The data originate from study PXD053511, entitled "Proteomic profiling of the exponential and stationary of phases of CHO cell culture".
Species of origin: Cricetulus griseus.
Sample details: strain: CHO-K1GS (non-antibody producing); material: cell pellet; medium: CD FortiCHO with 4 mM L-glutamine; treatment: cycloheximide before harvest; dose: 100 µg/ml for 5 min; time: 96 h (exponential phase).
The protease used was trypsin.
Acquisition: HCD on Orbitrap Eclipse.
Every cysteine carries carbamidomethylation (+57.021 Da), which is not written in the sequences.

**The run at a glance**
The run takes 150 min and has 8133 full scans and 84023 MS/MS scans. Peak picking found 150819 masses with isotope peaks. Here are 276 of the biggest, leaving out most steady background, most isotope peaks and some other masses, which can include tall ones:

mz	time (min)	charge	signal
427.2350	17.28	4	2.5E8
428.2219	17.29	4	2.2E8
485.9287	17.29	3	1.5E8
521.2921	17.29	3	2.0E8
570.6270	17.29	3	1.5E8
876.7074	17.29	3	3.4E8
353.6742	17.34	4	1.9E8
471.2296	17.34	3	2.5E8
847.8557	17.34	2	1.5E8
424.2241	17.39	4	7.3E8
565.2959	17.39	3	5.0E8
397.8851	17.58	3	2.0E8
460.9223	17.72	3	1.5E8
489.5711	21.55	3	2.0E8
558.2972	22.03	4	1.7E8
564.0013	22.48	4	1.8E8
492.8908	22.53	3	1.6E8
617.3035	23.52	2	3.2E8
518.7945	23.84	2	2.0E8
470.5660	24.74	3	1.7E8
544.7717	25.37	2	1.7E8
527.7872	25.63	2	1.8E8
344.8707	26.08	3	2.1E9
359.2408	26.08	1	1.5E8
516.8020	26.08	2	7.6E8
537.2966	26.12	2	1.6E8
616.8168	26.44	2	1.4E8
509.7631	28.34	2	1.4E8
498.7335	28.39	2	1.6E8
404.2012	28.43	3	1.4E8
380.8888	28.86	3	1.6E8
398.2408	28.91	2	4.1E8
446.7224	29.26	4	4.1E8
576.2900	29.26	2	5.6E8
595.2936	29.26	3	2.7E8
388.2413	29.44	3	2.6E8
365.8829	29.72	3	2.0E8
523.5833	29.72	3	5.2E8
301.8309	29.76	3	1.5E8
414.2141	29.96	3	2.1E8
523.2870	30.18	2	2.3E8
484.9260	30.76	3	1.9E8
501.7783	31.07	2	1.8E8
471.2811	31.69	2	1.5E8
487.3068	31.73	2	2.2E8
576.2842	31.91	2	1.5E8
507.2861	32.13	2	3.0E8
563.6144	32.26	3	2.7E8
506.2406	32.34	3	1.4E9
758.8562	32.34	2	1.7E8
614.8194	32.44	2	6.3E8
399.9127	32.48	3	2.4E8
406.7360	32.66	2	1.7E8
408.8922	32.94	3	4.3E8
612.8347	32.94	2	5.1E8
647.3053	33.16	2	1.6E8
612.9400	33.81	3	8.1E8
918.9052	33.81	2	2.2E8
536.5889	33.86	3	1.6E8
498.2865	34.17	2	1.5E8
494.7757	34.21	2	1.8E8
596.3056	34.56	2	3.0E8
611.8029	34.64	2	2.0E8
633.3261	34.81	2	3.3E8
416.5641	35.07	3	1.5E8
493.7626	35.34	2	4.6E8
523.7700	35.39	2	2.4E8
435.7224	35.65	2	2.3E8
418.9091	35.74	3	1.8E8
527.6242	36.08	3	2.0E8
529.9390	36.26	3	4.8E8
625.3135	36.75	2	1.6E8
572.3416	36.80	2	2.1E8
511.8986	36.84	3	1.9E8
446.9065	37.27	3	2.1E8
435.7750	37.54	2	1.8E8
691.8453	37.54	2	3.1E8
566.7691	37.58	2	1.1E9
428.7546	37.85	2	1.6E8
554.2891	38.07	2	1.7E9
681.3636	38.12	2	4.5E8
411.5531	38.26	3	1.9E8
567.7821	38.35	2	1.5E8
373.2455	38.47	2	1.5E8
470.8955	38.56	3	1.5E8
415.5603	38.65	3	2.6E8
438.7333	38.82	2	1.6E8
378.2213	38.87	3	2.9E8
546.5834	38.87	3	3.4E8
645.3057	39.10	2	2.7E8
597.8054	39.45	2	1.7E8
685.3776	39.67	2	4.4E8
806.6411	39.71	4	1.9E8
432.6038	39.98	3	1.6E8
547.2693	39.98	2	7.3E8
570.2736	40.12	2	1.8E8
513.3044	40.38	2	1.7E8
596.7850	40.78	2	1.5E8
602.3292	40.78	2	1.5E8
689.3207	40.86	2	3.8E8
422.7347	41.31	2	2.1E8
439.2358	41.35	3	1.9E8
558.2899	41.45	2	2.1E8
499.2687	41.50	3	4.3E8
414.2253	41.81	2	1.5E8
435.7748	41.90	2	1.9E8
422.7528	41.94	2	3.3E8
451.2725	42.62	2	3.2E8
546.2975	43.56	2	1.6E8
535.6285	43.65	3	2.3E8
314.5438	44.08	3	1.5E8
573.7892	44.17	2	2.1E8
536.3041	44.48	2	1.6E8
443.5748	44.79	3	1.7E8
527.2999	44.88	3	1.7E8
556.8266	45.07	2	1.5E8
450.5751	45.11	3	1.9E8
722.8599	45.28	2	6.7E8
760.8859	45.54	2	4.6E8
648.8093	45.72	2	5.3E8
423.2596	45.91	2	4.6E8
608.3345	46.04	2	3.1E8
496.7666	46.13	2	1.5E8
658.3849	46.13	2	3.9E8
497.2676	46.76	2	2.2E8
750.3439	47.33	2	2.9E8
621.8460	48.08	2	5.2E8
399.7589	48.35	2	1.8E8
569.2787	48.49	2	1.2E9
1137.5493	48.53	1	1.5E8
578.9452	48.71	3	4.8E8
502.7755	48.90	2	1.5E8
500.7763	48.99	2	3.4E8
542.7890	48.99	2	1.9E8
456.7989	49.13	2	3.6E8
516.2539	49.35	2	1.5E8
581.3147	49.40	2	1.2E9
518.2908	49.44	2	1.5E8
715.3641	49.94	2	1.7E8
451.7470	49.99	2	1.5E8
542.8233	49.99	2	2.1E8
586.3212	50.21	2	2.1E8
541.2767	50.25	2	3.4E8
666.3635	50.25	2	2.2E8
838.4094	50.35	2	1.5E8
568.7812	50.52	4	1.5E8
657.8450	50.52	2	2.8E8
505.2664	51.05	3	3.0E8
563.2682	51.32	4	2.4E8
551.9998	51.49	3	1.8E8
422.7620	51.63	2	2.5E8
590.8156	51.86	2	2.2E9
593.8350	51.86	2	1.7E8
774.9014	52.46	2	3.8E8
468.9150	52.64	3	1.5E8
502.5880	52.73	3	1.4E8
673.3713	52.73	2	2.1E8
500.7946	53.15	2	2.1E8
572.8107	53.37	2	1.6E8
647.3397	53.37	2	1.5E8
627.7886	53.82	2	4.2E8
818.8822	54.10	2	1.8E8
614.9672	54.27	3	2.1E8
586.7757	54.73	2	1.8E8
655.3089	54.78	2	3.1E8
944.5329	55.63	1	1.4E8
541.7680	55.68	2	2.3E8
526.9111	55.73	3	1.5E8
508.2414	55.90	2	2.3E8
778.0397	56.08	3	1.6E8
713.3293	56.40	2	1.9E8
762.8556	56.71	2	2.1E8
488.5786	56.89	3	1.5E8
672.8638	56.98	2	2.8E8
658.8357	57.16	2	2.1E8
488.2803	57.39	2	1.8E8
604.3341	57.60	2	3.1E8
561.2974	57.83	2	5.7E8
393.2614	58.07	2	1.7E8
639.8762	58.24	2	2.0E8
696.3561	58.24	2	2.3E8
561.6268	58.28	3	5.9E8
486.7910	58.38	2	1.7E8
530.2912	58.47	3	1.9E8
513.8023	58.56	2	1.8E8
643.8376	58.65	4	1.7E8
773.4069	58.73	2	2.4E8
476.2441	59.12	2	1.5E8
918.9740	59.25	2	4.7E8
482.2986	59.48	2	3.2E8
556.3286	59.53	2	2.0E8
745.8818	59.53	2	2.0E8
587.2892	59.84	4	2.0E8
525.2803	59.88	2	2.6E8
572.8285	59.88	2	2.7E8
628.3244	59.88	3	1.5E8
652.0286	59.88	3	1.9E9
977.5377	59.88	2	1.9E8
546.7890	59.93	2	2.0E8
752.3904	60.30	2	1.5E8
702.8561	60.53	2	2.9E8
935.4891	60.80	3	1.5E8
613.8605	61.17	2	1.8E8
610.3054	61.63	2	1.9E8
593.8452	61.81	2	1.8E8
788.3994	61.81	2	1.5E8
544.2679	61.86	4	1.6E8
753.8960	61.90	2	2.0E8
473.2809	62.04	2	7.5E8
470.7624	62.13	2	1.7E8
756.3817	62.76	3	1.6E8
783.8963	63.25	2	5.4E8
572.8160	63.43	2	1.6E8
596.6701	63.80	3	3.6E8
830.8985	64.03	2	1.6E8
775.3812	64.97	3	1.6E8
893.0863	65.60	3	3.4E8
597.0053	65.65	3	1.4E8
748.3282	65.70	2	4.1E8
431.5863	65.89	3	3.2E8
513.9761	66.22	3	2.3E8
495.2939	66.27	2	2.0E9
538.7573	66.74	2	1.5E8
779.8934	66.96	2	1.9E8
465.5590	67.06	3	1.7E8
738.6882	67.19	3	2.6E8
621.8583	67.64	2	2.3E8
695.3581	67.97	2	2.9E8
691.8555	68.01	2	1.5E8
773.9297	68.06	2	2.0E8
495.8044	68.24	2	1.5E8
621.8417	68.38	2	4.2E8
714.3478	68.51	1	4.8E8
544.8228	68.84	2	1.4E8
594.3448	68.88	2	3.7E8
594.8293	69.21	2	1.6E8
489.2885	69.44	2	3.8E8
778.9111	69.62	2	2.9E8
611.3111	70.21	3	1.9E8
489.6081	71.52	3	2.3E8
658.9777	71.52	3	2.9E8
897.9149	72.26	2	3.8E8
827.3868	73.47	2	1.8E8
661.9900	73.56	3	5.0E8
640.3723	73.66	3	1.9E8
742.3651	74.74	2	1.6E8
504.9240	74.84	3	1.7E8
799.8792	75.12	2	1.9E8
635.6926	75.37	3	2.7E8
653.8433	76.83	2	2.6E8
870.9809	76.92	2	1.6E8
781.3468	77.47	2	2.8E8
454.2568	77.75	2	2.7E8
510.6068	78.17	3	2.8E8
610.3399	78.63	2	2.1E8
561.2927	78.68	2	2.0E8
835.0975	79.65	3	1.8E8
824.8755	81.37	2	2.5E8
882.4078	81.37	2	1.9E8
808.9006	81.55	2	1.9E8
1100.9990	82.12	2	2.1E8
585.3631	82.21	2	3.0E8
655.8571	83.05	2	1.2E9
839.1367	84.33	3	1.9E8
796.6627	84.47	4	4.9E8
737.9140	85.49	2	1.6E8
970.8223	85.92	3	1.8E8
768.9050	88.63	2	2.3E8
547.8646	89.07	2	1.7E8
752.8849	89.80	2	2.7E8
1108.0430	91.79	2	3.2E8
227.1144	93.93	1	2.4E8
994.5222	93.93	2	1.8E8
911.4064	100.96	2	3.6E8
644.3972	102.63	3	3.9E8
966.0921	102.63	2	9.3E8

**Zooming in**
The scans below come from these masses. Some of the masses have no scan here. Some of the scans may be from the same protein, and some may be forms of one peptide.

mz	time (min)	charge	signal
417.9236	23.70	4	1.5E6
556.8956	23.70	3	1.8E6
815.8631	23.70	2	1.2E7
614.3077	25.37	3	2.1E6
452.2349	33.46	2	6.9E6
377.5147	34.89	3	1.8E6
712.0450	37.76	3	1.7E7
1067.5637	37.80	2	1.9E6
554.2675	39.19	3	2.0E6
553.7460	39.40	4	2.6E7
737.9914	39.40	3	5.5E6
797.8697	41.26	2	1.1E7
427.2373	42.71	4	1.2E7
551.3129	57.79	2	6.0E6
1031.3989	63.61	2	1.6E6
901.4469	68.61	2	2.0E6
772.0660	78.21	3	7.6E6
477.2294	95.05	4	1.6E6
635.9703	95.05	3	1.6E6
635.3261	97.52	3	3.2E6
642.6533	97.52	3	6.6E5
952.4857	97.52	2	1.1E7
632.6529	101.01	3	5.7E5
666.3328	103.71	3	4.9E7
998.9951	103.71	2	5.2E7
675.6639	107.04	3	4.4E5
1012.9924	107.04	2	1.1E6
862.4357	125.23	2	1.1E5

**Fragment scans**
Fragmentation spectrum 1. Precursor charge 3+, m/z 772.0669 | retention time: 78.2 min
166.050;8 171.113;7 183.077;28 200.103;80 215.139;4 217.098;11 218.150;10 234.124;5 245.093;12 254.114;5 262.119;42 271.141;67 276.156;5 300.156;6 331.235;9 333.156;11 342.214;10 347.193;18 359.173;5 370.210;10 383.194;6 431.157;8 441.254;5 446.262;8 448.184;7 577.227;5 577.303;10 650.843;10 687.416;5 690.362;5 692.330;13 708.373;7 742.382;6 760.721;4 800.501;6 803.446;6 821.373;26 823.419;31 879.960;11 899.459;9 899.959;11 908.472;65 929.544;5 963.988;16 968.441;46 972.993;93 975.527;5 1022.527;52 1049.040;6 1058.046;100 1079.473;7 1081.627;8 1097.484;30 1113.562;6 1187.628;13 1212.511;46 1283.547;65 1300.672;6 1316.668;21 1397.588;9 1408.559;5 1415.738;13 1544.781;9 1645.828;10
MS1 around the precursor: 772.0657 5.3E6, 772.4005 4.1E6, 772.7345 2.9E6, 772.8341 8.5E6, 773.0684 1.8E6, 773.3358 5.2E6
Likeliest peptide: AQAVEGLTEVEEEELRAELAK
P(correct): 99%
Could also be: -
Protein: Uncharacterized protein C20orf135-like (I79_009897, G3HH02)
Assigned peaks: 171.113 (internal-AV), 183.077 (b2-NH3), 200.103 (b2), 215.139 (internal-LT), 218.150 (y2), 254.114 (b3-NH3), 271.141 (b3), 300.156 (internal-AVE), 331.235 (y3), 342.214 (a4), 370.210 (b4), 687.416 (y6), 708.373 (y12++), 800.501 (y7), 823.419 (y14++), 879.960 (y15++), 899.959 (y16-NH3++), 908.472 (y16++), 929.544 (y8), 963.988 (y17-H2O++), 972.993 (y17++), 1022.527 (y18++), 1058.046 (y19++), 1113.562 (y20-NH3++), 1187.628 (y10), 1316.668 (y11), 1415.738 (y12), 1544.781 (y13), 1645.828 (y14)
Probable co-eluting peptide: FNADEFEDMVAEK (2+), giving 262.119 (b2), 276.156 (y2), 333.156 (b3), 347.193 (y3), 446.262 (y4), 448.184 (b4), 577.227 (b5), 577.303 (y5), 692.330 (y6), 821.373 (y7), 968.441 (y8), 1097.484 (y9), 1212.511 (y10), 1283.547 (y11), 1397.588 (y12)

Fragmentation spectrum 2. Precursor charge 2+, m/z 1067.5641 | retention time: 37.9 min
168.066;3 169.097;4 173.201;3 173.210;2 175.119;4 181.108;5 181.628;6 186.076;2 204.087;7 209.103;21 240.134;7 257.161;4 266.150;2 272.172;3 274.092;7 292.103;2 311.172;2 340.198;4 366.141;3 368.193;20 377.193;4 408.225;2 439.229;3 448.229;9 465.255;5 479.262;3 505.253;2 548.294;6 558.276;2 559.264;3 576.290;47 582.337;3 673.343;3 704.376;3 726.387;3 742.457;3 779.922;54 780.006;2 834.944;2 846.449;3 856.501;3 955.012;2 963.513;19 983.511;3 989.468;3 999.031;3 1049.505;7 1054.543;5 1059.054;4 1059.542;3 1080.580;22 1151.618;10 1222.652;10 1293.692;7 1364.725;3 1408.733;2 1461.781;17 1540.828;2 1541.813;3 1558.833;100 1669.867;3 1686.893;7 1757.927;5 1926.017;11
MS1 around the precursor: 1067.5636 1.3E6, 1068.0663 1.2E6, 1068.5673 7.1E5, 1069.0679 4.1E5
Likeliest peptide: HAPAAQPPAAAAPSAVGSPAAAPR
P(correct): 99%
Could also be: -
Protein: Coiled-coil-helix-coiled-coil-helix domain-containing protein 2 (LOC100754041, G3I2L7)
Assigned peaks: 169.097 (internal-AP), 175.119 (y1), 181.108 (a2), 209.103 (b2), 240.134 (internal-APA), 266.150 (internal-PPA), 272.172 (y2), 311.172 (internal-APAA), 368.193 (internal-PAAQ), 377.193 (b4), 408.225 (internal-PPAAA), 448.229 (b5), 479.262 (internal-PPAAAA), 548.294 (a6), 558.276 (b6-H2O), 559.264 (b6-NH3), 576.290 (b6), 582.337 (y6), 673.343 (b7), 726.387 (y8), 779.922 (y18++), 834.944 (y19-H2O++), 963.513 (y22++), 983.511 (b11), 999.031 (y23++), 1054.543 (b12), 1059.054 (precursor-NH3++), 1080.580 (y12), 1222.652 (y14), 1293.692 (y15), 1364.725 (y16), 1408.733 (b16), 1461.781 (y17), 1540.828 (y18-H2O), 1541.813 (y18-NH3), 1558.833 (y18), 1669.867 (y19-NH3), 1686.893 (y19), 1757.927 (y20), 1926.017 (y22)

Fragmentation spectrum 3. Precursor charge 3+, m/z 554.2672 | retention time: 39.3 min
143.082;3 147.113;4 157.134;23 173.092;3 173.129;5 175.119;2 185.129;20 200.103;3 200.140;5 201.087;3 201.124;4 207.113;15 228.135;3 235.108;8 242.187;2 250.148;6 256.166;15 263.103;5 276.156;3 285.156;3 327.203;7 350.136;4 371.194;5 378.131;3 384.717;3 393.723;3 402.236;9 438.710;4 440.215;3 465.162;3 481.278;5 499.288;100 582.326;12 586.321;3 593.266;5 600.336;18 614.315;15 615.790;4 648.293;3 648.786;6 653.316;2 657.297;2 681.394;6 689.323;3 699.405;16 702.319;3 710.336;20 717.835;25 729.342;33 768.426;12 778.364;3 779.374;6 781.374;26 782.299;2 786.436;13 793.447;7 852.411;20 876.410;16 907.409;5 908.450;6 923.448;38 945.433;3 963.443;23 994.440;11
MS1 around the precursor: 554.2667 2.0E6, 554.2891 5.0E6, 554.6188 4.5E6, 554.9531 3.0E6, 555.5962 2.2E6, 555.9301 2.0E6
Likeliest peptide: FTVQSTTGHCVHMR
P(correct): 35%
Could also be: -
Protein: Heterogeneous nuclear ribonucleoprotein F (Hnrnpf, A0A8C2M9S5), if the peptide is right
Assigned peaks: 175.119 (y1), 593.266 (y10++), 648.293 (y11-H2O++), 648.786 (y11-NH3++), 657.297 (y11++), 702.319 (y5)

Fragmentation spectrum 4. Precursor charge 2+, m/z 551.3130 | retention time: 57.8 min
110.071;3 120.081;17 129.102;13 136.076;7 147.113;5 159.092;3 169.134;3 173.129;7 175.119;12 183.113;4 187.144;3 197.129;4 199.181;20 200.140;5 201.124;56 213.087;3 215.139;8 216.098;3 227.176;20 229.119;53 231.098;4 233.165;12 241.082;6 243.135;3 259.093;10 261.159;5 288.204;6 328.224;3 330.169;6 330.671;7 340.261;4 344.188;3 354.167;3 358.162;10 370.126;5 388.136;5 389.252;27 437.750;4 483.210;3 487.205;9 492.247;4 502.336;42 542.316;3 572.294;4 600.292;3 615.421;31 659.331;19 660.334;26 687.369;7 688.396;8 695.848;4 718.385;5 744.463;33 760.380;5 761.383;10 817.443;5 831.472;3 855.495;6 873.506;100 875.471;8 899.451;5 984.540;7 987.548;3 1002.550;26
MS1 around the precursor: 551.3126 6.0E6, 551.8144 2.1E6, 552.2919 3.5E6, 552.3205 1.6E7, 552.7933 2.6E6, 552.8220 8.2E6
Likeliest peptide: VEEEIITLR
P(correct): 99%
Could also be: -
Protein: Uncharacterized protein C20orf135-like (I79_009897, G3HH02)
Assigned peaks: 175.119 (y1), 187.144 (internal-IT-CO), 197.129 (internal-IT-H2O), 199.181 (internal-II-CO), 201.124 (a2), 215.139 (internal-IT), 227.176 (internal-II), 229.119 (b2), 231.098 (internal-EE-CO), 241.082 (internal-EE-H2O), 243.135 (internal-EI), 259.093 (internal-EE), 288.204 (y2), 328.224 (internal-IIT), 330.169 (a3), 358.162 (b3), 370.126 (internal-EEE-H2O), 388.136 (internal-EEE), 389.252 (y3), 487.205 (b4), 502.336 (y4), 572.294 (a5), 600.292 (b5), 615.421 (y5), 744.463 (y6), 855.495 (y7-H2O), 873.506 (y7), 984.540 (y8-H2O), 1002.550 (y8)

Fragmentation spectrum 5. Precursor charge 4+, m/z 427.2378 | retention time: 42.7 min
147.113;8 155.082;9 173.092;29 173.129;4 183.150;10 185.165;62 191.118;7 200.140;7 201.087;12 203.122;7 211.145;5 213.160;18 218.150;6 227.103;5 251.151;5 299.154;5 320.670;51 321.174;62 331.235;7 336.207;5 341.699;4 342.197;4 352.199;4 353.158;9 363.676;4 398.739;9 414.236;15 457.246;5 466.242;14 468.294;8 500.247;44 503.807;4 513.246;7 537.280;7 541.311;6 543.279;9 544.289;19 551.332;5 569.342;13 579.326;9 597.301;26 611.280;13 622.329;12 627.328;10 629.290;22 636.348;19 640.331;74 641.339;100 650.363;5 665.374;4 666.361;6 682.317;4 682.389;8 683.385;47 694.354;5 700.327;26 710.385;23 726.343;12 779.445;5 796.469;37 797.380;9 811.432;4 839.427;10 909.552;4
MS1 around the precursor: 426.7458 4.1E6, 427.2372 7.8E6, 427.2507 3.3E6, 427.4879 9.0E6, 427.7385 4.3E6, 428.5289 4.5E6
Likeliest peptide: AELRDDPIINTHLAK
P(correct): 99%
Could also be: -
Protein: 26S proteasome non-ATPase regulatory subunit 11 (Psmd11, A0A8C2M5J1)
Assigned peaks: 147.113 (y1), 173.092 (a2), 200.140 (y2-H2O), 201.087 (b2), 218.150 (y2), 331.235 (y3), 336.207 (y9+++), 342.197 (y6++), 352.199 (internal-THL), 353.158 (internal-NTH), 398.739 (y7++), 466.242 (internal-INTH), 468.294 (y4), 500.247 (internal-LRDD), 503.807 (y9++), 551.332 (y5-H2O), 569.342 (y5), 665.374 (y6-H2O), 666.361 (y6-NH3), 682.317 (b6-H2O), 683.385 (y6), 700.327 (b6), 779.445 (y7-NH3), 796.469 (y7), 797.380 (b7), 909.552 (y8)

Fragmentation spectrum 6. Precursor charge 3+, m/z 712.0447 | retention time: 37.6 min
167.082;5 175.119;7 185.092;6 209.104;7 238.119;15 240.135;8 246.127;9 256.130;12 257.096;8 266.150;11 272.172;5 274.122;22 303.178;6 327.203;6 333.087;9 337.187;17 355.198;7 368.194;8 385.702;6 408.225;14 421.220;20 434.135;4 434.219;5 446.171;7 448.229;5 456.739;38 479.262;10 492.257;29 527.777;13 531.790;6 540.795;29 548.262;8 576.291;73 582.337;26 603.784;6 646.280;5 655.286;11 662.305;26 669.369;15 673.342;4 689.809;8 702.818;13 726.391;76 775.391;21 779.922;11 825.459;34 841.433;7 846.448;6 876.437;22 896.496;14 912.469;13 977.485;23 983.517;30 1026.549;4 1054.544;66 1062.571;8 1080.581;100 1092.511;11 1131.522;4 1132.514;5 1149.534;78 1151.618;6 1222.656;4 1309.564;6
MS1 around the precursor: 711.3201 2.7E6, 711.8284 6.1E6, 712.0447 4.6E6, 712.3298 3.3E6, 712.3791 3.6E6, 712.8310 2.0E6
Same neutral mass as scan 2, in a different charge state and at about the same time. The peaks in common include scan 2's b12, y1, y2, y6, y8, y12, y14 and y18++.
Likeliest peptide: HAPAAQPPAAAAPSAVGSPAAAPR
P(correct): 99%
Could also be: -
Protein: Coiled-coil-helix-coiled-coil-helix domain-containing protein 2 (LOC100754041, G3I2L7)
Assigned peaks: 167.082 (internal-PS-H2O), 175.119 (y1), 185.092 (internal-PS), 209.104 (b2), 238.119 (internal-APS-H2O), 240.135 (internal-APA), 256.130 (internal-APS), 266.150 (internal-PPA), 272.172 (y2), 337.187 (internal-PPAA), 355.198 (internal-PSAV), 368.194 (internal-PAAQ), 385.702 (b8++), 408.225 (internal-PPAAA), 421.220 (b9++), 448.229 (b5), 456.739 (b10++), 479.262 (internal-PPAAAA), 492.257 (b11++), 527.777 (b12++), 531.790 (y12-H2O++), 540.795 (y12++), 576.291 (b6), 582.337 (y6), 669.369 (y7), 673.342 (b7), 726.391 (y8), 779.922 (y18++), 825.459 (y9), 841.433 (b9), 896.496 (y10), 912.469 (b10), 983.517 (b11), 1026.549 (a12), 1054.544 (b12), 1062.571 (y12-H2O), 1080.581 (y12), 1222.656 (y14)

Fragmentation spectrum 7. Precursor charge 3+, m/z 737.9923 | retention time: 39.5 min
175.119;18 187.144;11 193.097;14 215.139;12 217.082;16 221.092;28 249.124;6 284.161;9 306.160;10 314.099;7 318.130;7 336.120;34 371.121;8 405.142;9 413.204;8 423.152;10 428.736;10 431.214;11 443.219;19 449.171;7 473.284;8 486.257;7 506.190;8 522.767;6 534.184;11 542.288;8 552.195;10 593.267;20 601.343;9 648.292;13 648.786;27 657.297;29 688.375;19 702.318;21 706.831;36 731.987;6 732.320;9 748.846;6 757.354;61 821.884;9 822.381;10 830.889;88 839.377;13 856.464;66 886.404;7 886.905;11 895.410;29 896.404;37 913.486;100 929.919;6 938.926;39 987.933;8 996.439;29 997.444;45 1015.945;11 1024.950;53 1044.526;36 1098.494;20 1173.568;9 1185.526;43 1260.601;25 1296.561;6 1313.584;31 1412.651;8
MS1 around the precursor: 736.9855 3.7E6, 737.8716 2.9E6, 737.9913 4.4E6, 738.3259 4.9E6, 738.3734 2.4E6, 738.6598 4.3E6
Likeliest peptide: YGDSEFTVQSTTGHCVHMR
P(correct): 99%
Could also be: -
Protein: Heterogeneous nuclear ribonucleoprotein F (Hnrnpf, A0A8C2M9S5)
Assigned peaks: 175.119 (y1), 193.097 (a2), 217.082 (internal-SE), 221.092 (b2), 249.124 (internal-FT), 306.160 (y2), 336.120 (b3), 405.142 (b4-H2O), 423.152 (b4), 443.219 (y3), 534.184 (b5-H2O), 542.288 (y4), 552.195 (b5), 593.267 (y10++), 648.292 (y11-H2O++), 648.786 (y11-NH3++), 657.297 (y11++), 702.318 (y5), 706.831 (y12++), 731.987 (precursor-H2O+++), 732.320 (precursor-NH3+++), 748.846 (y13-NH3++), 757.354 (y13++), 821.884 (y14-H2O++), 822.381 (y14-NH3++), 830.889 (y14++), 839.377 (y6), 886.404 (y15-H2O++), 886.905 (y15-NH3++), 895.410 (y15++), 896.404 (y7), 929.919 (y16-H2O++), 938.926 (y16++), 987.933 (y17-NH3++), 996.439 (y17++), 997.444 (y8), 1015.945 (y18-H2O++), 1024.950 (y18++), 1098.494 (y9), 1185.526 (y10), 1296.561 (y11-NH3), 1313.584 (y11), 1412.651 (y12)
Probable co-eluting peptide: ITSEMGPASQANIR (2+), giving 215.139 (b2), 431.214 (b4), 473.284 (y4), 601.343 (y5), 688.375 (y6), 856.464 (y8), 913.486 (y9), 1044.526 (y10), 1173.568 (y11), 1260.601 (y12)

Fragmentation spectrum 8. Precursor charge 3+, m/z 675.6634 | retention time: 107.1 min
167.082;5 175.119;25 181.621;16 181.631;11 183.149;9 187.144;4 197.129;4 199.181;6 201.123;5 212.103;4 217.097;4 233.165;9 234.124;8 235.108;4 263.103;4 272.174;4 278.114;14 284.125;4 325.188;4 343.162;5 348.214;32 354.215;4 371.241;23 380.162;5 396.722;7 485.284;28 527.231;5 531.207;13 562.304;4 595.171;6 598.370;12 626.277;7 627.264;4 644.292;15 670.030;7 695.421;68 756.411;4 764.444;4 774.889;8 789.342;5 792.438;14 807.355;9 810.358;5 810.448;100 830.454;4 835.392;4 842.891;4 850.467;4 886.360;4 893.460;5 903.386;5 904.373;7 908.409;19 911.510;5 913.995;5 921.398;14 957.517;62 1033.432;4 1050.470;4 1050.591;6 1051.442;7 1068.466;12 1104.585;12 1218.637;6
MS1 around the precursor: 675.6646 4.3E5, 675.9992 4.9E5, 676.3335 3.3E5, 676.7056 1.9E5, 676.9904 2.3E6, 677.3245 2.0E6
Likeliest peptide: ATENDIYNFFS(fo)PLNPVR
P(correct): 90%
Could also be: -
Protein: Heterogeneous nuclear ribonucleoprotein F (Hnrnpf, A0A8C2M9S5)
Assigned peaks: 175.119 (y1), 197.129 (internal-PV), 212.103 (internal-NP), 235.108 (internal-FS(fo)-CO), 263.103 (internal-FS(fo)), 278.114 (internal-YN), 284.125 (b3-H2O), 325.188 (internal-PLN), 343.162 (internal-NDI), 348.214 (y6++), 354.215 (y3-NH3), 371.241 (y3), 396.722 (y7-H2O++), 485.284 (y4), 531.207 (b5), 598.370 (y5), 626.277 (b6-H2O), 627.264 (b6-NH3), 644.292 (b6), 695.421 (y6), 789.342 (b7-H2O), 792.438 (y7-H2O), 807.355 (b7), 810.448 (y7), 903.386 (b8-H2O), 904.373 (b8-NH3), 921.398 (b8), 957.517 (y8), 1051.442 (b9-NH3), 1068.466 (b9), 1104.585 (y9), 1218.637 (y10)

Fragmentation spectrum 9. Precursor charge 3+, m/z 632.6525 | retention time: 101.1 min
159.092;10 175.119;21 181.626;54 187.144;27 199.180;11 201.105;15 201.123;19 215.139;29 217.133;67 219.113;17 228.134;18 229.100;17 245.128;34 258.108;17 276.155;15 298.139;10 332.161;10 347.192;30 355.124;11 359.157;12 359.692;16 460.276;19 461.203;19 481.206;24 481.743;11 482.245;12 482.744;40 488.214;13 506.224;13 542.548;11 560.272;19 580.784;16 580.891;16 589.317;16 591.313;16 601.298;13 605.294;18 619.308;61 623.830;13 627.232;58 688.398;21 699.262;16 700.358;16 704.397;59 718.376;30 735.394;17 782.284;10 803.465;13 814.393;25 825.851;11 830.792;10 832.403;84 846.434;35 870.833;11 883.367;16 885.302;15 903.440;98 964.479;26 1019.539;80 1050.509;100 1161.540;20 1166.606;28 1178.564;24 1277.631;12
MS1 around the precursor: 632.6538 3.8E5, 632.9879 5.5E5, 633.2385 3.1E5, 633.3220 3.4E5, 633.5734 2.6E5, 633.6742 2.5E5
Likeliest peptide: ITGEAFVQFAS(fo)QELAEK
P(correct): 65%
Could also be: -
Protein: Heterogeneous nuclear ribonucleoprotein F (Hnrnpf, A0A8C2M9S5), if the peptide is right
Assigned peaks: 187.144 (a2), 215.139 (b2), 219.113 (internal-AF), 228.134 (internal-VQ), 258.108 (internal-QE), 276.155 (y2), 347.192 (y3), 359.157 (internal-TGEA), 460.276 (y4), 580.784 (y10-H2O++), 589.317 (y5), 591.313 (a6), 601.298 (b6-H2O), 619.308 (b6), 700.358 (b7-H2O), 718.376 (b7), 814.393 (y7-H2O), 832.403 (y7), 846.434 (b8), 903.440 (y8), 1050.509 (y9), 1178.564 (y10), 1277.631 (y11)

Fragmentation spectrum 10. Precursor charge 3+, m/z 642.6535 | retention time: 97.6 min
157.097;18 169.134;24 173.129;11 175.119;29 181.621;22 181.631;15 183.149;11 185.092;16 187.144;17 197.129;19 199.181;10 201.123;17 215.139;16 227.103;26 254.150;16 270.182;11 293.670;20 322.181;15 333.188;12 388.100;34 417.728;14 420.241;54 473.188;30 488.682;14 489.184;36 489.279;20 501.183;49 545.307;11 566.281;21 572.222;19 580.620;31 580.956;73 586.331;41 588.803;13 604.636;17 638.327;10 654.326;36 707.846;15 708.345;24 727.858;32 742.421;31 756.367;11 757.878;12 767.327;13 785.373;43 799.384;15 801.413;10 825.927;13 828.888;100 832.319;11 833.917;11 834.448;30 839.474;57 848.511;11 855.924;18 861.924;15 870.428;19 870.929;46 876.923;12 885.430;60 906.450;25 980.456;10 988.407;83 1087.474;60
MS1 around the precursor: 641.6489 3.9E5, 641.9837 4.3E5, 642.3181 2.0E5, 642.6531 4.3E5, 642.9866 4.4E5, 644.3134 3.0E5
Likeliest peptide: GVLSDFMTDVPVGPGVASR, carrying a sodium ion in place of a proton (+21.982 Da) at an undetermined site
P(correct): 90%
Could also be: -
Protein: Uncharacterized protein C20orf135-like (I79_009897, G3HH02)
Assigned peaks: 157.097 (b2), 169.134 (internal-VP-CO), 173.129 (internal-LS-CO), 175.119 (y1), 197.129 (internal-VP), 201.123 (internal-LS), 254.150 (internal-PVG), 270.182 (b3), 293.670 (y6++), 322.181 (y7++), 333.188 (y3), 420.241 (y9++), 489.279 (y5), 586.331 (y6), 588.803 (y12++), 654.326 (y13++), 727.858 (y14++), 742.421 (y8), 785.373 (y15++), 828.888 (y16++), 839.474 (y9), 876.923 (y17-NH3++), 885.430 (y17++), 988.407 (b9), 1087.474 (b10)

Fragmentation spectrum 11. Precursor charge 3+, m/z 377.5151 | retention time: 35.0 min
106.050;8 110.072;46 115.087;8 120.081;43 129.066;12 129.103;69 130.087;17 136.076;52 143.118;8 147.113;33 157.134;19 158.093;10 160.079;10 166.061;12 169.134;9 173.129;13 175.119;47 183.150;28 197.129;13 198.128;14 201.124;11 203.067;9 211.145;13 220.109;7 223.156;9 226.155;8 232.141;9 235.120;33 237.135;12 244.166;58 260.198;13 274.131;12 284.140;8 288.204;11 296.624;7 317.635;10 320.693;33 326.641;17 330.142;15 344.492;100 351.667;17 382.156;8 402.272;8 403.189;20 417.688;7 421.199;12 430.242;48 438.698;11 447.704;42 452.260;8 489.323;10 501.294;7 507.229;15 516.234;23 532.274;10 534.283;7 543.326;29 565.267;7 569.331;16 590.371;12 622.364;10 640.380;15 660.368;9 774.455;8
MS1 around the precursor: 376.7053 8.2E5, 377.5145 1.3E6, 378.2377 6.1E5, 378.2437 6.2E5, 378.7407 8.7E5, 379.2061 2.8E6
Likeliest peptide: VHIEIGPDGR, carrying a calcium ion in place of two protons (+37.947 Da) at an undetermined site
P(correct): 90%
Could also be: -
Protein: Heterogeneous nuclear ribonucleoprotein F (Hnrnpf, A0A8C2M9S5)
Assigned peaks: 110.072 (imm H), 158.093 (y1-NH3), 175.119 (y1), 232.141 (y2), 237.135 (b2), 317.635 (y6-H2O++), 326.641 (y6++), 344.492 (y9+++), 382.156 (y7-H2O++), 438.698 (y8-H2O++), 447.704 (y8++), 507.229 (y9-H2O++), 516.234 (y9++)

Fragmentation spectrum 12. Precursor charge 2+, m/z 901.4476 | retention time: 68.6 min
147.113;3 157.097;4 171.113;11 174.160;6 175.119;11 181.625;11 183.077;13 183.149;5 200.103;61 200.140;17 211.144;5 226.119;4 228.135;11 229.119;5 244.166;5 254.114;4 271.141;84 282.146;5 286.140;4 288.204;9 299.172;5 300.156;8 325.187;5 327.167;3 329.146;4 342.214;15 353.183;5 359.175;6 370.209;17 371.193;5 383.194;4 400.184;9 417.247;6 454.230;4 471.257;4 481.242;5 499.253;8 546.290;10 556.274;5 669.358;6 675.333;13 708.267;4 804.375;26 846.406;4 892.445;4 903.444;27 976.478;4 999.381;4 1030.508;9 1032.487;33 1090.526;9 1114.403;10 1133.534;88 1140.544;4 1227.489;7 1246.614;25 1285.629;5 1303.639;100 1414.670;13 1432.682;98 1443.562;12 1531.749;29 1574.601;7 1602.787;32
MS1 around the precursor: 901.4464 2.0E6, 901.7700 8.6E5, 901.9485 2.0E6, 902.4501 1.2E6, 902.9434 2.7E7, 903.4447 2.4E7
Against scan 1, this peptide measures about 512.30 Da lighter. The peaks in common include scan 1's b2, b3 and b4. Moved by the same mass: scan 1's y6 to 175.119 (y1 here), y7 to 288.204 (y2 here), y8 to 417.247 (y3 here), y10 to 675.333 (y5 here), y11 to 804.375 (y6 here).
Likeliest peptide: AQAVEGLTEVEEEELR
P(correct): 99%
Could also be: -
Protein: Uncharacterized protein C20orf135-like (I79_009897, G3HH02)
Assigned peaks: 171.113 (internal-AV), 175.119 (y1), 183.077 (b2-NH3), 200.103 (b2), 229.119 (internal-VE), 254.114 (b3-NH3), 271.141 (b3), 282.146 (internal-AVE-H2O), 286.140 (internal-VEG), 288.204 (y2), 299.172 (internal-QAV), 300.156 (internal-AVE), 342.214 (a4), 353.183 (b4-NH3), 370.209 (b4), 417.247 (y3), 471.257 (a5), 481.242 (b5-H2O), 499.253 (b5), 546.290 (y4), 556.274 (b6), 669.358 (b7), 675.333 (y5), 804.375 (y6), 892.445 (precursor-H2O++), 903.444 (y7), 1032.487 (y8), 1133.534 (y9), 1246.614 (y10), 1285.629 (y11-H2O), 1303.639 (y11), 1414.670 (y12-H2O), 1432.682 (y12), 1531.749 (y13), 1602.787 (y14)

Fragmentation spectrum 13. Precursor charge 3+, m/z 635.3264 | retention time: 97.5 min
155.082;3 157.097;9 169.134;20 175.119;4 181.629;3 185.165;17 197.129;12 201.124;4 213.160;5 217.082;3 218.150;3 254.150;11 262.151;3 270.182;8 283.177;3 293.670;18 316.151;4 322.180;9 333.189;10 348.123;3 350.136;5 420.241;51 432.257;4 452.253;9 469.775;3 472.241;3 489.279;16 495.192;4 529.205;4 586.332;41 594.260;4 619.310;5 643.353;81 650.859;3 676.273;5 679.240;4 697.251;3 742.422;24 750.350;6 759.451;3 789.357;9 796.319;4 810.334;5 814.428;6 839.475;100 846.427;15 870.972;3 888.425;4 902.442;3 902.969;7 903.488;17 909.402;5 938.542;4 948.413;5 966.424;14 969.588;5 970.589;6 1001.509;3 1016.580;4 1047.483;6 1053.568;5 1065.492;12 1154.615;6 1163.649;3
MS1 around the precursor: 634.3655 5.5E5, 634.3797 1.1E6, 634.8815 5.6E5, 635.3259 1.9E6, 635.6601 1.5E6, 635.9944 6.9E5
Against scan 10, the neutral mass is about 21.98 Da lighter. Shared peaks include that scan's y3, y5, y6, y6++, y7++, y8, y9 and y9++. Shifted by that mass: that scan's b9 to 966.424, b10 to 1065.492.
Likeliest peptide: GVLSDFMTDVPVGPGVASR
P(correct): 99%
Could also be: -
Protein: Uncharacterized protein C20orf135-like (I79_009897, G3HH02)
Assigned peaks: 155.082 (internal-GP), 157.097 (b2), 169.134 (internal-VP-CO), 175.119 (y1), 197.129 (internal-VP), 201.124 (internal-LS), 217.082 (internal-TD), 254.150 (internal-PVG), 262.151 (y2), 270.182 (b3), 293.670 (y6++), 316.151 (internal-LSD), 322.180 (y7++), 333.189 (y3), 348.123 (internal-MTD), 350.136 (internal-SDF), 420.241 (y9++), 432.257 (y4), 469.775 (y10++), 472.241 (b5), 489.279 (y5), 495.192 (internal-DFMT), 586.332 (y6), 619.310 (b6), 643.353 (y7), 742.422 (y8), 750.350 (b7), 839.475 (y9), 938.542 (y10), 948.413 (b9-H2O), 966.424 (b9), 1047.483 (b10-H2O), 1053.568 (y11), 1065.492 (b10), 1154.615 (y12)
Probable co-eluting peptide: VLDFEHFLPM(ox)LQTVAK (3+), giving 213.160 (b2), 218.150 (y2), 888.425 (b7), 1001.509 (b8), 1016.580 (y9), 1163.649 (y10)

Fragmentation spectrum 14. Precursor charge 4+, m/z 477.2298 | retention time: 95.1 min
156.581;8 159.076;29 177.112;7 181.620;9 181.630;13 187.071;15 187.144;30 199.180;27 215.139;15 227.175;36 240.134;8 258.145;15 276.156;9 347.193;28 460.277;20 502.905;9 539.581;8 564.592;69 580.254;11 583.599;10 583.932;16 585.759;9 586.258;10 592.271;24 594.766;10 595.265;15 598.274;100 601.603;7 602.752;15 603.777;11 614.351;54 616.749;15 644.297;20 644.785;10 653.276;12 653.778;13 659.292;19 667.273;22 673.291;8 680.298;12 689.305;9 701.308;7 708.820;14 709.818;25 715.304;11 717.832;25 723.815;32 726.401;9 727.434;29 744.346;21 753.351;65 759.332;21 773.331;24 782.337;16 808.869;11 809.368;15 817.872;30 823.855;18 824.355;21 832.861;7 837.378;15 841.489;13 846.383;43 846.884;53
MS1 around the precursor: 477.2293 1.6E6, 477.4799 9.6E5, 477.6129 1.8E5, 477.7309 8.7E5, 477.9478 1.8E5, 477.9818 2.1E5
Likeliest peptide: ITGEAFVQFASQELAEK with a calcium ion in place of two protons (+37.947 Da); the site is not settled
P(correct): 90%
Could also be: -
Protein: Heterogeneous nuclear ribonucleoprotein F (Hnrnpf, A0A8C2M9S5)
Assigned peaks: 187.144 (a2), 215.139 (b2), 258.145 (y2-H2O), 276.156 (y2), 347.193 (y3), 460.277 (y4), 585.759 (y10-H2O++), 586.258 (y10-H2O++ isotope), 594.766 (y10++), 595.265 (y10++ isotope), 644.297 (y11++), 717.832 (y12++), 744.346 (y13-H2O++), 753.351 (y13++), 808.869 (y14-H2O++), 809.368 (y14-H2O++ isotope), 817.872 (y14++), 837.378 (y15-H2O++), 846.383 (y15++), 846.884 (y15++ isotope)

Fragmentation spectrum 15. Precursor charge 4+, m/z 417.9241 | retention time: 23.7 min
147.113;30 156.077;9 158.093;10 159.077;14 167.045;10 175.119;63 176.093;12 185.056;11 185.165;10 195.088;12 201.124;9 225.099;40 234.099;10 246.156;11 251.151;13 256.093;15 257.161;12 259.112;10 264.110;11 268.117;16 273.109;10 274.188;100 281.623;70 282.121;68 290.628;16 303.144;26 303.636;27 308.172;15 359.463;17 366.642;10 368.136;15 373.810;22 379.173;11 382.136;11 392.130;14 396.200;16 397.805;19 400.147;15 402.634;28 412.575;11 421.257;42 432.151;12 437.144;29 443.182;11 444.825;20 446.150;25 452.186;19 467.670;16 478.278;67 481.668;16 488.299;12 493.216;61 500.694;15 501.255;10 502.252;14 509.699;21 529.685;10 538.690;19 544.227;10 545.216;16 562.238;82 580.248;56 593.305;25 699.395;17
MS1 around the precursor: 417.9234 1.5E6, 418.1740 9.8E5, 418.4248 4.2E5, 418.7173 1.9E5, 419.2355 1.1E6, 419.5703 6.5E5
Likeliest peptide: HSGPNSADSANDGFVR plus a calcium ion in place of two protons (+37.947 Da), site not determined
P(correct): 90%
Could also be: -
Protein: Heterogeneous nuclear ribonucleoprotein F (Hnrnpf, A0A8C2M9S5)
Assigned peaks: 158.093 (y1-NH3), 159.077 (internal-SA), 175.119 (y1), 225.099 (b2), 257.161 (y2-NH3), 264.110 (b3-H2O), 274.188 (y2), 281.623 (b6-H2O++), 282.121 (b3), 290.628 (b6++), 379.173 (b4), 402.634 (b8++), 421.257 (y3), 437.144 (b9-H2O++), 446.150 (b9++), 478.278 (y4), 481.668 (b10++), 493.216 (b5), 500.694 (y9-H2O++), 509.699 (y9++), 529.685 (b11-H2O++), 538.690 (b11++), 545.216 (y10++), 562.238 (b6-H2O), 580.248 (b6), 593.305 (y5)

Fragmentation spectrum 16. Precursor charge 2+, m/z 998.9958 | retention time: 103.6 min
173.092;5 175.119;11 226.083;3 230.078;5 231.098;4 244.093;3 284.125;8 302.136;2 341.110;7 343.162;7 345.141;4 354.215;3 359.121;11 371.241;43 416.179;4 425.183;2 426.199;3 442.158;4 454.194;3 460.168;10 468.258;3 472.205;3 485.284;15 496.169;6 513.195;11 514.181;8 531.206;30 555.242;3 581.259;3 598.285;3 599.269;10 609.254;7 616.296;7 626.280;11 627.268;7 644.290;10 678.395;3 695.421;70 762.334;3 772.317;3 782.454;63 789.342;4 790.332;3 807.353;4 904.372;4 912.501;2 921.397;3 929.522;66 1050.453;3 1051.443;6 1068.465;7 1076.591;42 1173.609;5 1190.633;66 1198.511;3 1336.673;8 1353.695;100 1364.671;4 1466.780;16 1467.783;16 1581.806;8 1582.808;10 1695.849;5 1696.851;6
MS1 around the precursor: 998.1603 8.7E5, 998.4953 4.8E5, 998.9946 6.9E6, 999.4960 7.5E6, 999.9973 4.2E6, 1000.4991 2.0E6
Compared with scan 8, the neutral mass is about 27.99 Da lighter. Shared peaks include that scan's b6, b7, b8, b9, y1, y3, y4 and y6. Moved by the same mass: that scan's y7 to 782.454, y8 to 929.522, y9 to 1076.591, y10 to 1190.633.
Likeliest peptide: ATENDIYNFFSPLNPVR
P(correct): 99%
Could also be: -
Protein: Heterogeneous nuclear ribonucleoprotein F (Hnrnpf, A0A8C2M9S5)
Assigned peaks: 173.092 (b2), 175.119 (y1), 226.083 (internal-EN-H2O), 230.078 (internal-ND), 231.098 (internal-TE), 244.093 (internal-EN), 284.125 (b3-H2O), 302.136 (b3), 341.110 (internal-END-H2O), 343.162 (internal-NDI), 345.141 (internal-TEN), 354.215 (y3-NH3), 359.121 (internal-END), 371.241 (y3), 416.179 (b4), 425.183 (internal-YNF), 460.168 (internal-TEND), 468.258 (y4-NH3), 472.205 (internal-ENDI), 485.284 (y4), 513.195 (b5-H2O), 514.181 (b5-NH3), 531.206 (b5), 616.296 (a6), 626.280 (b6-H2O), 627.268 (b6-NH3), 644.290 (b6), 678.395 (y6-NH3), 695.421 (y6), 782.454 (y7), 789.342 (b7-H2O), 790.332 (b7-NH3), 807.353 (b7), 904.372 (b8-NH3), 912.501 (y8-NH3), 921.397 (b8), 929.522 (y8), 1050.453 (b9-H2O), 1051.443 (b9-NH3), 1068.465 (b9), 1076.591 (y9), 1173.609 (y10-NH3), 1190.633 (y10), 1198.511 (b10-NH3), 1336.673 (y11-NH3), 1353.695 (y11), 1466.780 (y12), 1467.783 (y12 isotope), 1581.806 (y13), 1582.808 (y13 isotope), 1695.849 (y14), 1696.851 (y14 isotope)

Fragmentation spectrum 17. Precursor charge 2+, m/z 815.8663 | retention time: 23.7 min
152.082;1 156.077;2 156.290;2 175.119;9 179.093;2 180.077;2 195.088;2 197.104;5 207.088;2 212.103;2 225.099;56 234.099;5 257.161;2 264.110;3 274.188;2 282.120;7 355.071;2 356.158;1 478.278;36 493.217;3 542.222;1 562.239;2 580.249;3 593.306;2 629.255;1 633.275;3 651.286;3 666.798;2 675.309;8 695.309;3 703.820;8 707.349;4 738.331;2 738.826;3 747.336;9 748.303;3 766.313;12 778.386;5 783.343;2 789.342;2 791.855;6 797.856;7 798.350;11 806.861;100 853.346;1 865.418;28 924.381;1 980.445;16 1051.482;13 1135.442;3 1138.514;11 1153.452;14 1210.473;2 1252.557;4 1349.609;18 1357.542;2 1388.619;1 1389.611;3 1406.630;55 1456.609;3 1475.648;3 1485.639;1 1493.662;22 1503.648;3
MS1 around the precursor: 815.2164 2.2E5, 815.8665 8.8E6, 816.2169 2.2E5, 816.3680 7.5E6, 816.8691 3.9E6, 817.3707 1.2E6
Compared with scan 15, the neutral mass is about 37.95 Da lighter. Shared peaks include that scan's b2, b3, b5, b6, y1, y2, y4 and y5.
Likeliest peptide: HSGPNSADSANDGFVR
P(correct): 99%
Could also be: -
Protein: Heterogeneous nuclear ribonucleoprotein F (Hnrnpf, A0A8C2M9S5)
Assigned peaks: 175.119 (y1), 197.104 (a2), 207.088 (b2-H2O), 212.103 (internal-PN), 225.099 (b2), 257.161 (y2-NH3), 264.110 (b3-H2O), 274.188 (y2), 282.120 (b3), 356.158 (internal-SGPN), 478.278 (y4), 493.217 (b5), 562.239 (b6-H2O), 580.249 (b6), 593.306 (y5), 633.275 (b7-H2O), 651.286 (b7), 666.798 (y13-NH3++), 675.309 (y13++), 695.309 (y14-NH3++), 703.820 (y14++), 707.349 (y6), 738.331 (y15-H2O++), 738.826 (y15-NH3++), 747.336 (y15++), 748.303 (b8-H2O), 766.313 (b8), 778.386 (y7), 806.861 (precursor-H2O++), 853.346 (b9), 865.418 (y8), 924.381 (b10), 980.445 (y9), 1051.482 (y10), 1135.442 (b12-H2O), 1138.514 (y11), 1153.452 (b12), 1210.473 (b13), 1252.557 (y12), 1349.609 (y13), 1357.542 (b14), 1388.619 (y14-H2O), 1389.611 (y14-NH3), 1406.630 (y14), 1456.609 (b15), 1475.648 (y15-H2O), 1493.662 (y15)

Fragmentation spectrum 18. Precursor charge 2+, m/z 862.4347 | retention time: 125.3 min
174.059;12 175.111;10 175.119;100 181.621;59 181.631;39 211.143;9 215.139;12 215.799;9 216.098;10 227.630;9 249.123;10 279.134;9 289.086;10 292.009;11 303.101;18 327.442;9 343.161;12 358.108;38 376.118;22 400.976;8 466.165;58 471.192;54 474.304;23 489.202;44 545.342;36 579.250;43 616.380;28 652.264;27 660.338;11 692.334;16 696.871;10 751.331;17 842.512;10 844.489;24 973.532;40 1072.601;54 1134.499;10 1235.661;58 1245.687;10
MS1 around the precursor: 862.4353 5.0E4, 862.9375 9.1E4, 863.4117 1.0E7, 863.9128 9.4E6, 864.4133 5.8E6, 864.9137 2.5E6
Likeliest peptide: (ac)-MDSLYVEEVAASLVR
P(correct): 99%
Could also be: -
Protein: Ubiquitin carboxyl-terminal hydrolase MINDY (Mindy4, A0A9J7H5V0)
Assigned peaks: 174.059 (b1), 175.119 (y1), 289.086 (b2), 358.108 (b3-H2O), 376.118 (b3), 471.192 (b4-H2O), 474.304 (y4), 489.202 (b4), 545.342 (y5), 616.380 (y6), 652.264 (b5), 751.331 (b6), 844.489 (y8), 973.532 (y9), 1072.601 (y10), 1235.661 (y11)

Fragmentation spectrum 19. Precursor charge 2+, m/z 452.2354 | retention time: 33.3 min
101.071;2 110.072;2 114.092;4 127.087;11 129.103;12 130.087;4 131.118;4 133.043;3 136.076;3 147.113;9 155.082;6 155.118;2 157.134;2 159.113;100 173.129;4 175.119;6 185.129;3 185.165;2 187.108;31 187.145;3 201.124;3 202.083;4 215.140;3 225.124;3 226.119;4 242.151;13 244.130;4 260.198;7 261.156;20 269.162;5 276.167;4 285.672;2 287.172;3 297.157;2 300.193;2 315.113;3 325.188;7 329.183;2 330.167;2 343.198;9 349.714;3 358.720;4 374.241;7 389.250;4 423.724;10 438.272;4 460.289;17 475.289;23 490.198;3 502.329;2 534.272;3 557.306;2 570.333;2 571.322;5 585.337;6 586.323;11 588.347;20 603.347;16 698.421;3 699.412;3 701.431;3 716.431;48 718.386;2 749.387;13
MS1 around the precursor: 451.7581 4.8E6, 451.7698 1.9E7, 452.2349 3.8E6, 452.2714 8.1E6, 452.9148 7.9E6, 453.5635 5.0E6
Likeliest peptide: GPCSLEIK
P(correct): 90%
Could also be: -
Protein: Coiled-coil-helix-coiled-coil-helix domain-containing protein 2 (LOC100754041, G3I2L7)
Assigned peaks: 127.087 (a2), 129.103 (y1-H2O), 130.087 (y1-NH3), 133.043 (imm C(cam)), 147.113 (y1), 155.082 (b2), 260.198 (y2), 315.113 (b3), 423.724 (y7++), 502.329 (y4), 749.387 (y6)
Probable co-eluting peptide: GGSLQALTR (2+), giving 175.119 (y1), 202.083 (b3), 276.167 (y2), 389.250 (y3), 460.289 (y4), 588.347 (y5), 701.431 (y6)

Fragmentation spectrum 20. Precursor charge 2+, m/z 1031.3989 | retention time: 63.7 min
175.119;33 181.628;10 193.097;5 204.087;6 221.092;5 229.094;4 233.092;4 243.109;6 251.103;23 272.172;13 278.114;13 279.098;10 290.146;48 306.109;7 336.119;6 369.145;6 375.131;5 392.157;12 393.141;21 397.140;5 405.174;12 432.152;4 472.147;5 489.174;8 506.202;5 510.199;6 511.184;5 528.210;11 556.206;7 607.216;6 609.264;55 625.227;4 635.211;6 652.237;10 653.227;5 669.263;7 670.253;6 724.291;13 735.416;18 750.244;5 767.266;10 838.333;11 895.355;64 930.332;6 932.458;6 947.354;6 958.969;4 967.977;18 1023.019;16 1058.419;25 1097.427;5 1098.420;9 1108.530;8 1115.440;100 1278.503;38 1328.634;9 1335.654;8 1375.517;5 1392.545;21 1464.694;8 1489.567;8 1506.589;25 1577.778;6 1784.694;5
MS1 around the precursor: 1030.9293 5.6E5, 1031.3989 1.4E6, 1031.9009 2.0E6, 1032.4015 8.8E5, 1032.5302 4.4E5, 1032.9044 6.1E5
Likeliest peptide: unassigned

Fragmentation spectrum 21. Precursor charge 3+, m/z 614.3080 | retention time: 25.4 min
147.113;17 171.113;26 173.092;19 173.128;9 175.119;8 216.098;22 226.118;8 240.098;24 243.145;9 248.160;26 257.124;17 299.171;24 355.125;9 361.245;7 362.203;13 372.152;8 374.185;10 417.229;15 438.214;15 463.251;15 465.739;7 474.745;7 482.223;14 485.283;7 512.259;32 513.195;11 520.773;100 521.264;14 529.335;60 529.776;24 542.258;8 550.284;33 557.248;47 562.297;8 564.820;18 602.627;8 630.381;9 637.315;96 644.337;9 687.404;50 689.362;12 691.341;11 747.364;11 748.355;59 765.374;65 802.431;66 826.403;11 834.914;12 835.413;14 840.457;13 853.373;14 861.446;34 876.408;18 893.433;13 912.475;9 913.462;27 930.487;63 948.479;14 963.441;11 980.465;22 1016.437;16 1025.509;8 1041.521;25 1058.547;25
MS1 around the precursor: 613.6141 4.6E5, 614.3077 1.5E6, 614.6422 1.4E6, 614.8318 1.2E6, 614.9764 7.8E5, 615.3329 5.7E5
Likeliest peptide: TANKFEGLSQQSSTGSAK
P(correct): 99%
Could also be: -
Protein: ArfGAP with SH3 domain, ankyrin repeat and PH domain1 (Asap1, A0A8C2MIL4)
Assigned peaks: 147.113 (y1), 171.113 (internal-GL), 173.092 (b2), 216.098 (internal-SQ), 243.145 (internal-NK), 257.124 (internal-QQ), 362.203 (y4), 374.185 (y8-H2O++), 438.214 (y9-H2O++), 463.251 (y5), 465.739 (b9-H2O++), 474.745 (b9++), 482.223 (y10-NH3++), 550.284 (y6), 562.297 (b5), 637.315 (y7), 691.341 (b6), 747.364 (y8-H2O), 748.355 (b7), 765.374 (y8), 826.403 (y16-NH3++), 834.914 (y16++), 835.413 (y16++ isotope), 861.446 (b8), 876.408 (y9-NH3), 893.433 (y9), 948.479 (b9), 963.441 (y10-NH3), 980.465 (y10)

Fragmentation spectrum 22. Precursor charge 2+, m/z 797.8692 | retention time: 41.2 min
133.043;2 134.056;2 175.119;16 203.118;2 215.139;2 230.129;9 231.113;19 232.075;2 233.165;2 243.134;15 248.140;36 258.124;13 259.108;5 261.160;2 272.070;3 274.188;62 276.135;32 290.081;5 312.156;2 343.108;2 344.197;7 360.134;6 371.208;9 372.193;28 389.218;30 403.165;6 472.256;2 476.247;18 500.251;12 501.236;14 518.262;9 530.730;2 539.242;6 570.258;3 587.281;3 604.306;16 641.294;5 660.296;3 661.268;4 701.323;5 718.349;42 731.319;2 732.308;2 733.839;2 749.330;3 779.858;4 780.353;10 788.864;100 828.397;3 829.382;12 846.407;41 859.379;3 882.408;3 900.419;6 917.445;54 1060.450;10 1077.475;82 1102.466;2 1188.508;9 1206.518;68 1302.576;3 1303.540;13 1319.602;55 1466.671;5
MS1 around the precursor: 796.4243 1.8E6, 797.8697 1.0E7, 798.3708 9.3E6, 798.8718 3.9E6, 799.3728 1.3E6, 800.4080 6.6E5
Likeliest peptide: QFLECAQNQSDVR
P(correct): 99%
Could also be: -
Protein: Coiled-coil-helix-coiled-coil-helix domain-containing protein 2 (LOC100754041, G3I2L7)
Assigned peaks: 133.043 (imm C(cam)), 175.119 (y1), 215.139 (internal-LE-CO), 232.075 (internal-CA), 233.165 (internal-FL-CO), 243.134 (internal-LE), 248.140 (a2), 258.124 (b2-H2O), 259.108 (b2-NH3), 261.160 (internal-FL), 272.070 (internal-EC-H2O), 274.188 (y2), 276.135 (b2), 290.081 (internal-EC), 360.134 (internal-CAQ), 371.208 (b3-H2O), 372.193 (b3-NH3), 389.218 (b3), 403.165 (internal-LEC), 476.247 (y4), 500.251 (b4-H2O), 501.236 (b4-NH3), 518.262 (b4), 530.730 (y9-NH3++), 539.242 (y9++), 587.281 (y5-NH3), 604.306 (y5), 661.268 (b5-NH3), 701.323 (y6-NH3), 718.349 (y6), 731.319 (b6-H2O), 732.308 (b6-NH3), 733.839 (y12++), 749.330 (b6), 788.864 (precursor-H2O++), 828.397 (y7-H2O), 829.382 (y7-NH3), 846.407 (y7), 859.379 (b7-H2O), 900.419 (y8-NH3), 917.445 (y8), 1060.450 (y9-NH3), 1077.475 (y9), 1102.466 (b9-NH3), 1188.508 (b10-H2O), 1206.518 (b10), 1302.576 (y11-NH3), 1303.540 (b11-H2O), 1319.602 (y11), 1466.671 (y12)

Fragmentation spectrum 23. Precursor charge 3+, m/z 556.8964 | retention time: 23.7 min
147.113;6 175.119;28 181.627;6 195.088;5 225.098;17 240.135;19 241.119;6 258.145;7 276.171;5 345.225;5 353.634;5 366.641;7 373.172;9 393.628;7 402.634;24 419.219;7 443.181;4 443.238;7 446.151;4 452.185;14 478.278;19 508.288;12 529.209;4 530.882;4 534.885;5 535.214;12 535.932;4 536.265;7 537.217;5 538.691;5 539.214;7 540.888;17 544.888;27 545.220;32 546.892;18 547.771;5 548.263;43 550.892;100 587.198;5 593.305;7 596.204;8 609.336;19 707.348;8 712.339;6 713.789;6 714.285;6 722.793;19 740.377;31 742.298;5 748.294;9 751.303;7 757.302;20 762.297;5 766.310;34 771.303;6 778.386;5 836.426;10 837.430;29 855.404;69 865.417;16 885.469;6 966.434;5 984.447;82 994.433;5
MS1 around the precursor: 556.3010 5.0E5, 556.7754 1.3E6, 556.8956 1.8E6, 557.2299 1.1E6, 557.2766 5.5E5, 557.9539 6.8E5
The same neutral mass as scan 15, in a different charge state and at about the same time. The peaks in common include scan 15's b2, b8++, b9++, b11++, y1, y4, y5 and y10++.
Likeliest peptide: HSGPNSADSANDGFVR, carrying a calcium ion in place of two protons (+37.947 Da) at an undetermined site
P(correct): 90%
Could also be: -
Protein: Heterogeneous nuclear ribonucleoprotein F (Hnrnpf, A0A8C2M9S5)
Assigned peaks: 175.119 (y1), 225.098 (b2), 393.628 (b8-H2O++), 402.634 (b8++), 446.151 (b9++), 478.278 (y4), 538.691 (b11++), 545.220 (y10++), 550.892 (precursor-H2O+++), 587.198 (b12-H2O++), 593.305 (y5), 596.204 (b12++), 707.348 (y6), 713.789 (y14-H2O++), 714.285 (y14-NH3++), 722.793 (y14++), 757.302 (y15-H2O++), 766.310 (y15++), 778.386 (y7), 865.417 (y8)

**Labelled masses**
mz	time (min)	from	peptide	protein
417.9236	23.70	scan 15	HSGPNSADSANDGFVR and a calcium ion in place of two protons (+37.947 Da), position not fixed by the fragments	Hnrnpf
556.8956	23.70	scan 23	HSGPNSADSANDGFVR and a calcium ion in place of two protons (+37.947 Da), position not fixed by the fragments	Hnrnpf
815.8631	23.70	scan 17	HSGPNSADSANDGFVR	Hnrnpf
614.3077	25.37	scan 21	TANKFEGLSQQSSTGSAK	Asap1
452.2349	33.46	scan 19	GPCSLEIK	Coiled-coil-helix-coiled-coil-helix domain-containing protein 2 (G3I2L7)
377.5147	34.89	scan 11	VHIEIGPDGR, carrying a calcium ion in place of two protons (+37.947 Da) at an undetermined site	Hnrnpf
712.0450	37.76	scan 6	HAPAAQPPAAAAPSAVGSPAAAPR	Coiled-coil-helix-coiled-coil-helix domain-containing protein 2 (G3I2L7)
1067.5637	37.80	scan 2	HAPAAQPPAAAAPSAVGSPAAAPR	Coiled-coil-helix-coiled-coil-helix domain-containing protein 2 (G3I2L7)
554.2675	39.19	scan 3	FTVQSTTGHCVHMR (only a guess)	Hnrnpf, if the peptide is right
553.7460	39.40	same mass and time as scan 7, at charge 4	YGDSEFTVQSTTGHCVHMR	Hnrnpf
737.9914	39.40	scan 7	YGDSEFTVQSTTGHCVHMR	Hnrnpf
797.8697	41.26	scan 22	QFLECAQNQSDVR	Coiled-coil-helix-coiled-coil-helix domain-containing protein 2 (G3I2L7)
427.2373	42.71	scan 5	AELRDDPIINTHLAK	Psmd11
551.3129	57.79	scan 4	VEEEIITLR	Uncharacterized protein C20orf135-like (G3HH02)
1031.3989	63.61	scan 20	not assigned	-
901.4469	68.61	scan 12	AQAVEGLTEVEEEELR	Uncharacterized protein C20orf135-like (G3HH02)
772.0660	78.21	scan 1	AQAVEGLTEVEEEELRAELAK	Uncharacterized protein C20orf135-like (G3HH02)
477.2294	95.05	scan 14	ITGEAFVQFASQELAEK plus a calcium ion in place of two protons (+37.947 Da), site not determined	Hnrnpf
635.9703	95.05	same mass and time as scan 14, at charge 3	ITGEAFVQFASQELAEK plus a calcium ion in place of two protons (+37.947 Da), site not determined	Hnrnpf
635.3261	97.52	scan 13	GVLSDFMTDVPVGPGVASR	Uncharacterized protein C20orf135-like (G3HH02)
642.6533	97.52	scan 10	GVLSDFMTDVPVGPGVASR with a sodium ion in place of a proton (+21.982 Da); the site is not settled	Uncharacterized protein C20orf135-like (G3HH02)
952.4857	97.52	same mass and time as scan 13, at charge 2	GVLSDFMTDVPVGPGVASR	Uncharacterized protein C20orf135-like (G3HH02)
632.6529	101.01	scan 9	ITGEAFVQFAS(fo)QELAEK (uncertain)	Hnrnpf, if the peptide is right
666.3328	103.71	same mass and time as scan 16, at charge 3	ATENDIYNFFSPLNPVR	Hnrnpf
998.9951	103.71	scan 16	ATENDIYNFFSPLNPVR	Hnrnpf
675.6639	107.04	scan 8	ATENDIYNFFS(fo)PLNPVR	Hnrnpf
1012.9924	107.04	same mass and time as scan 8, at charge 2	ATENDIYNFFS(fo)PLNPVR	Hnrnpf
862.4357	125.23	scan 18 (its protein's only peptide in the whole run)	(ac)-MDSLYVEEVAASLVR	Mindy4 (rests on one peptide)

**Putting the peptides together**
- Scans 1, 4, 10, 12 and 13: 4 peptides of Uncharacterized protein C20orf135-like (I79_009897, G3HH02). These scans cover residues 449-497 of its 718 residues.
- Scans 2, 6, 19 and 22: 3 peptides of Coiled-coil-helix-coiled-coil-helix domain-containing protein 2 (LOC100754041, G3I2L7). These scans cover residues 28-51 and 113-133 of its 152 residues.
- Scans 7, 8, 11, 14, 15, 16, 17 and 23: 5 peptides of Heterogeneous nuclear ribonucleoprotein F (Hnrnpf, A0A8C2M9S5). These scans cover residues 99-114, 151-167, 276-294 and 300-326 of its 415 residues. Scans 3 and 9 may belong here too.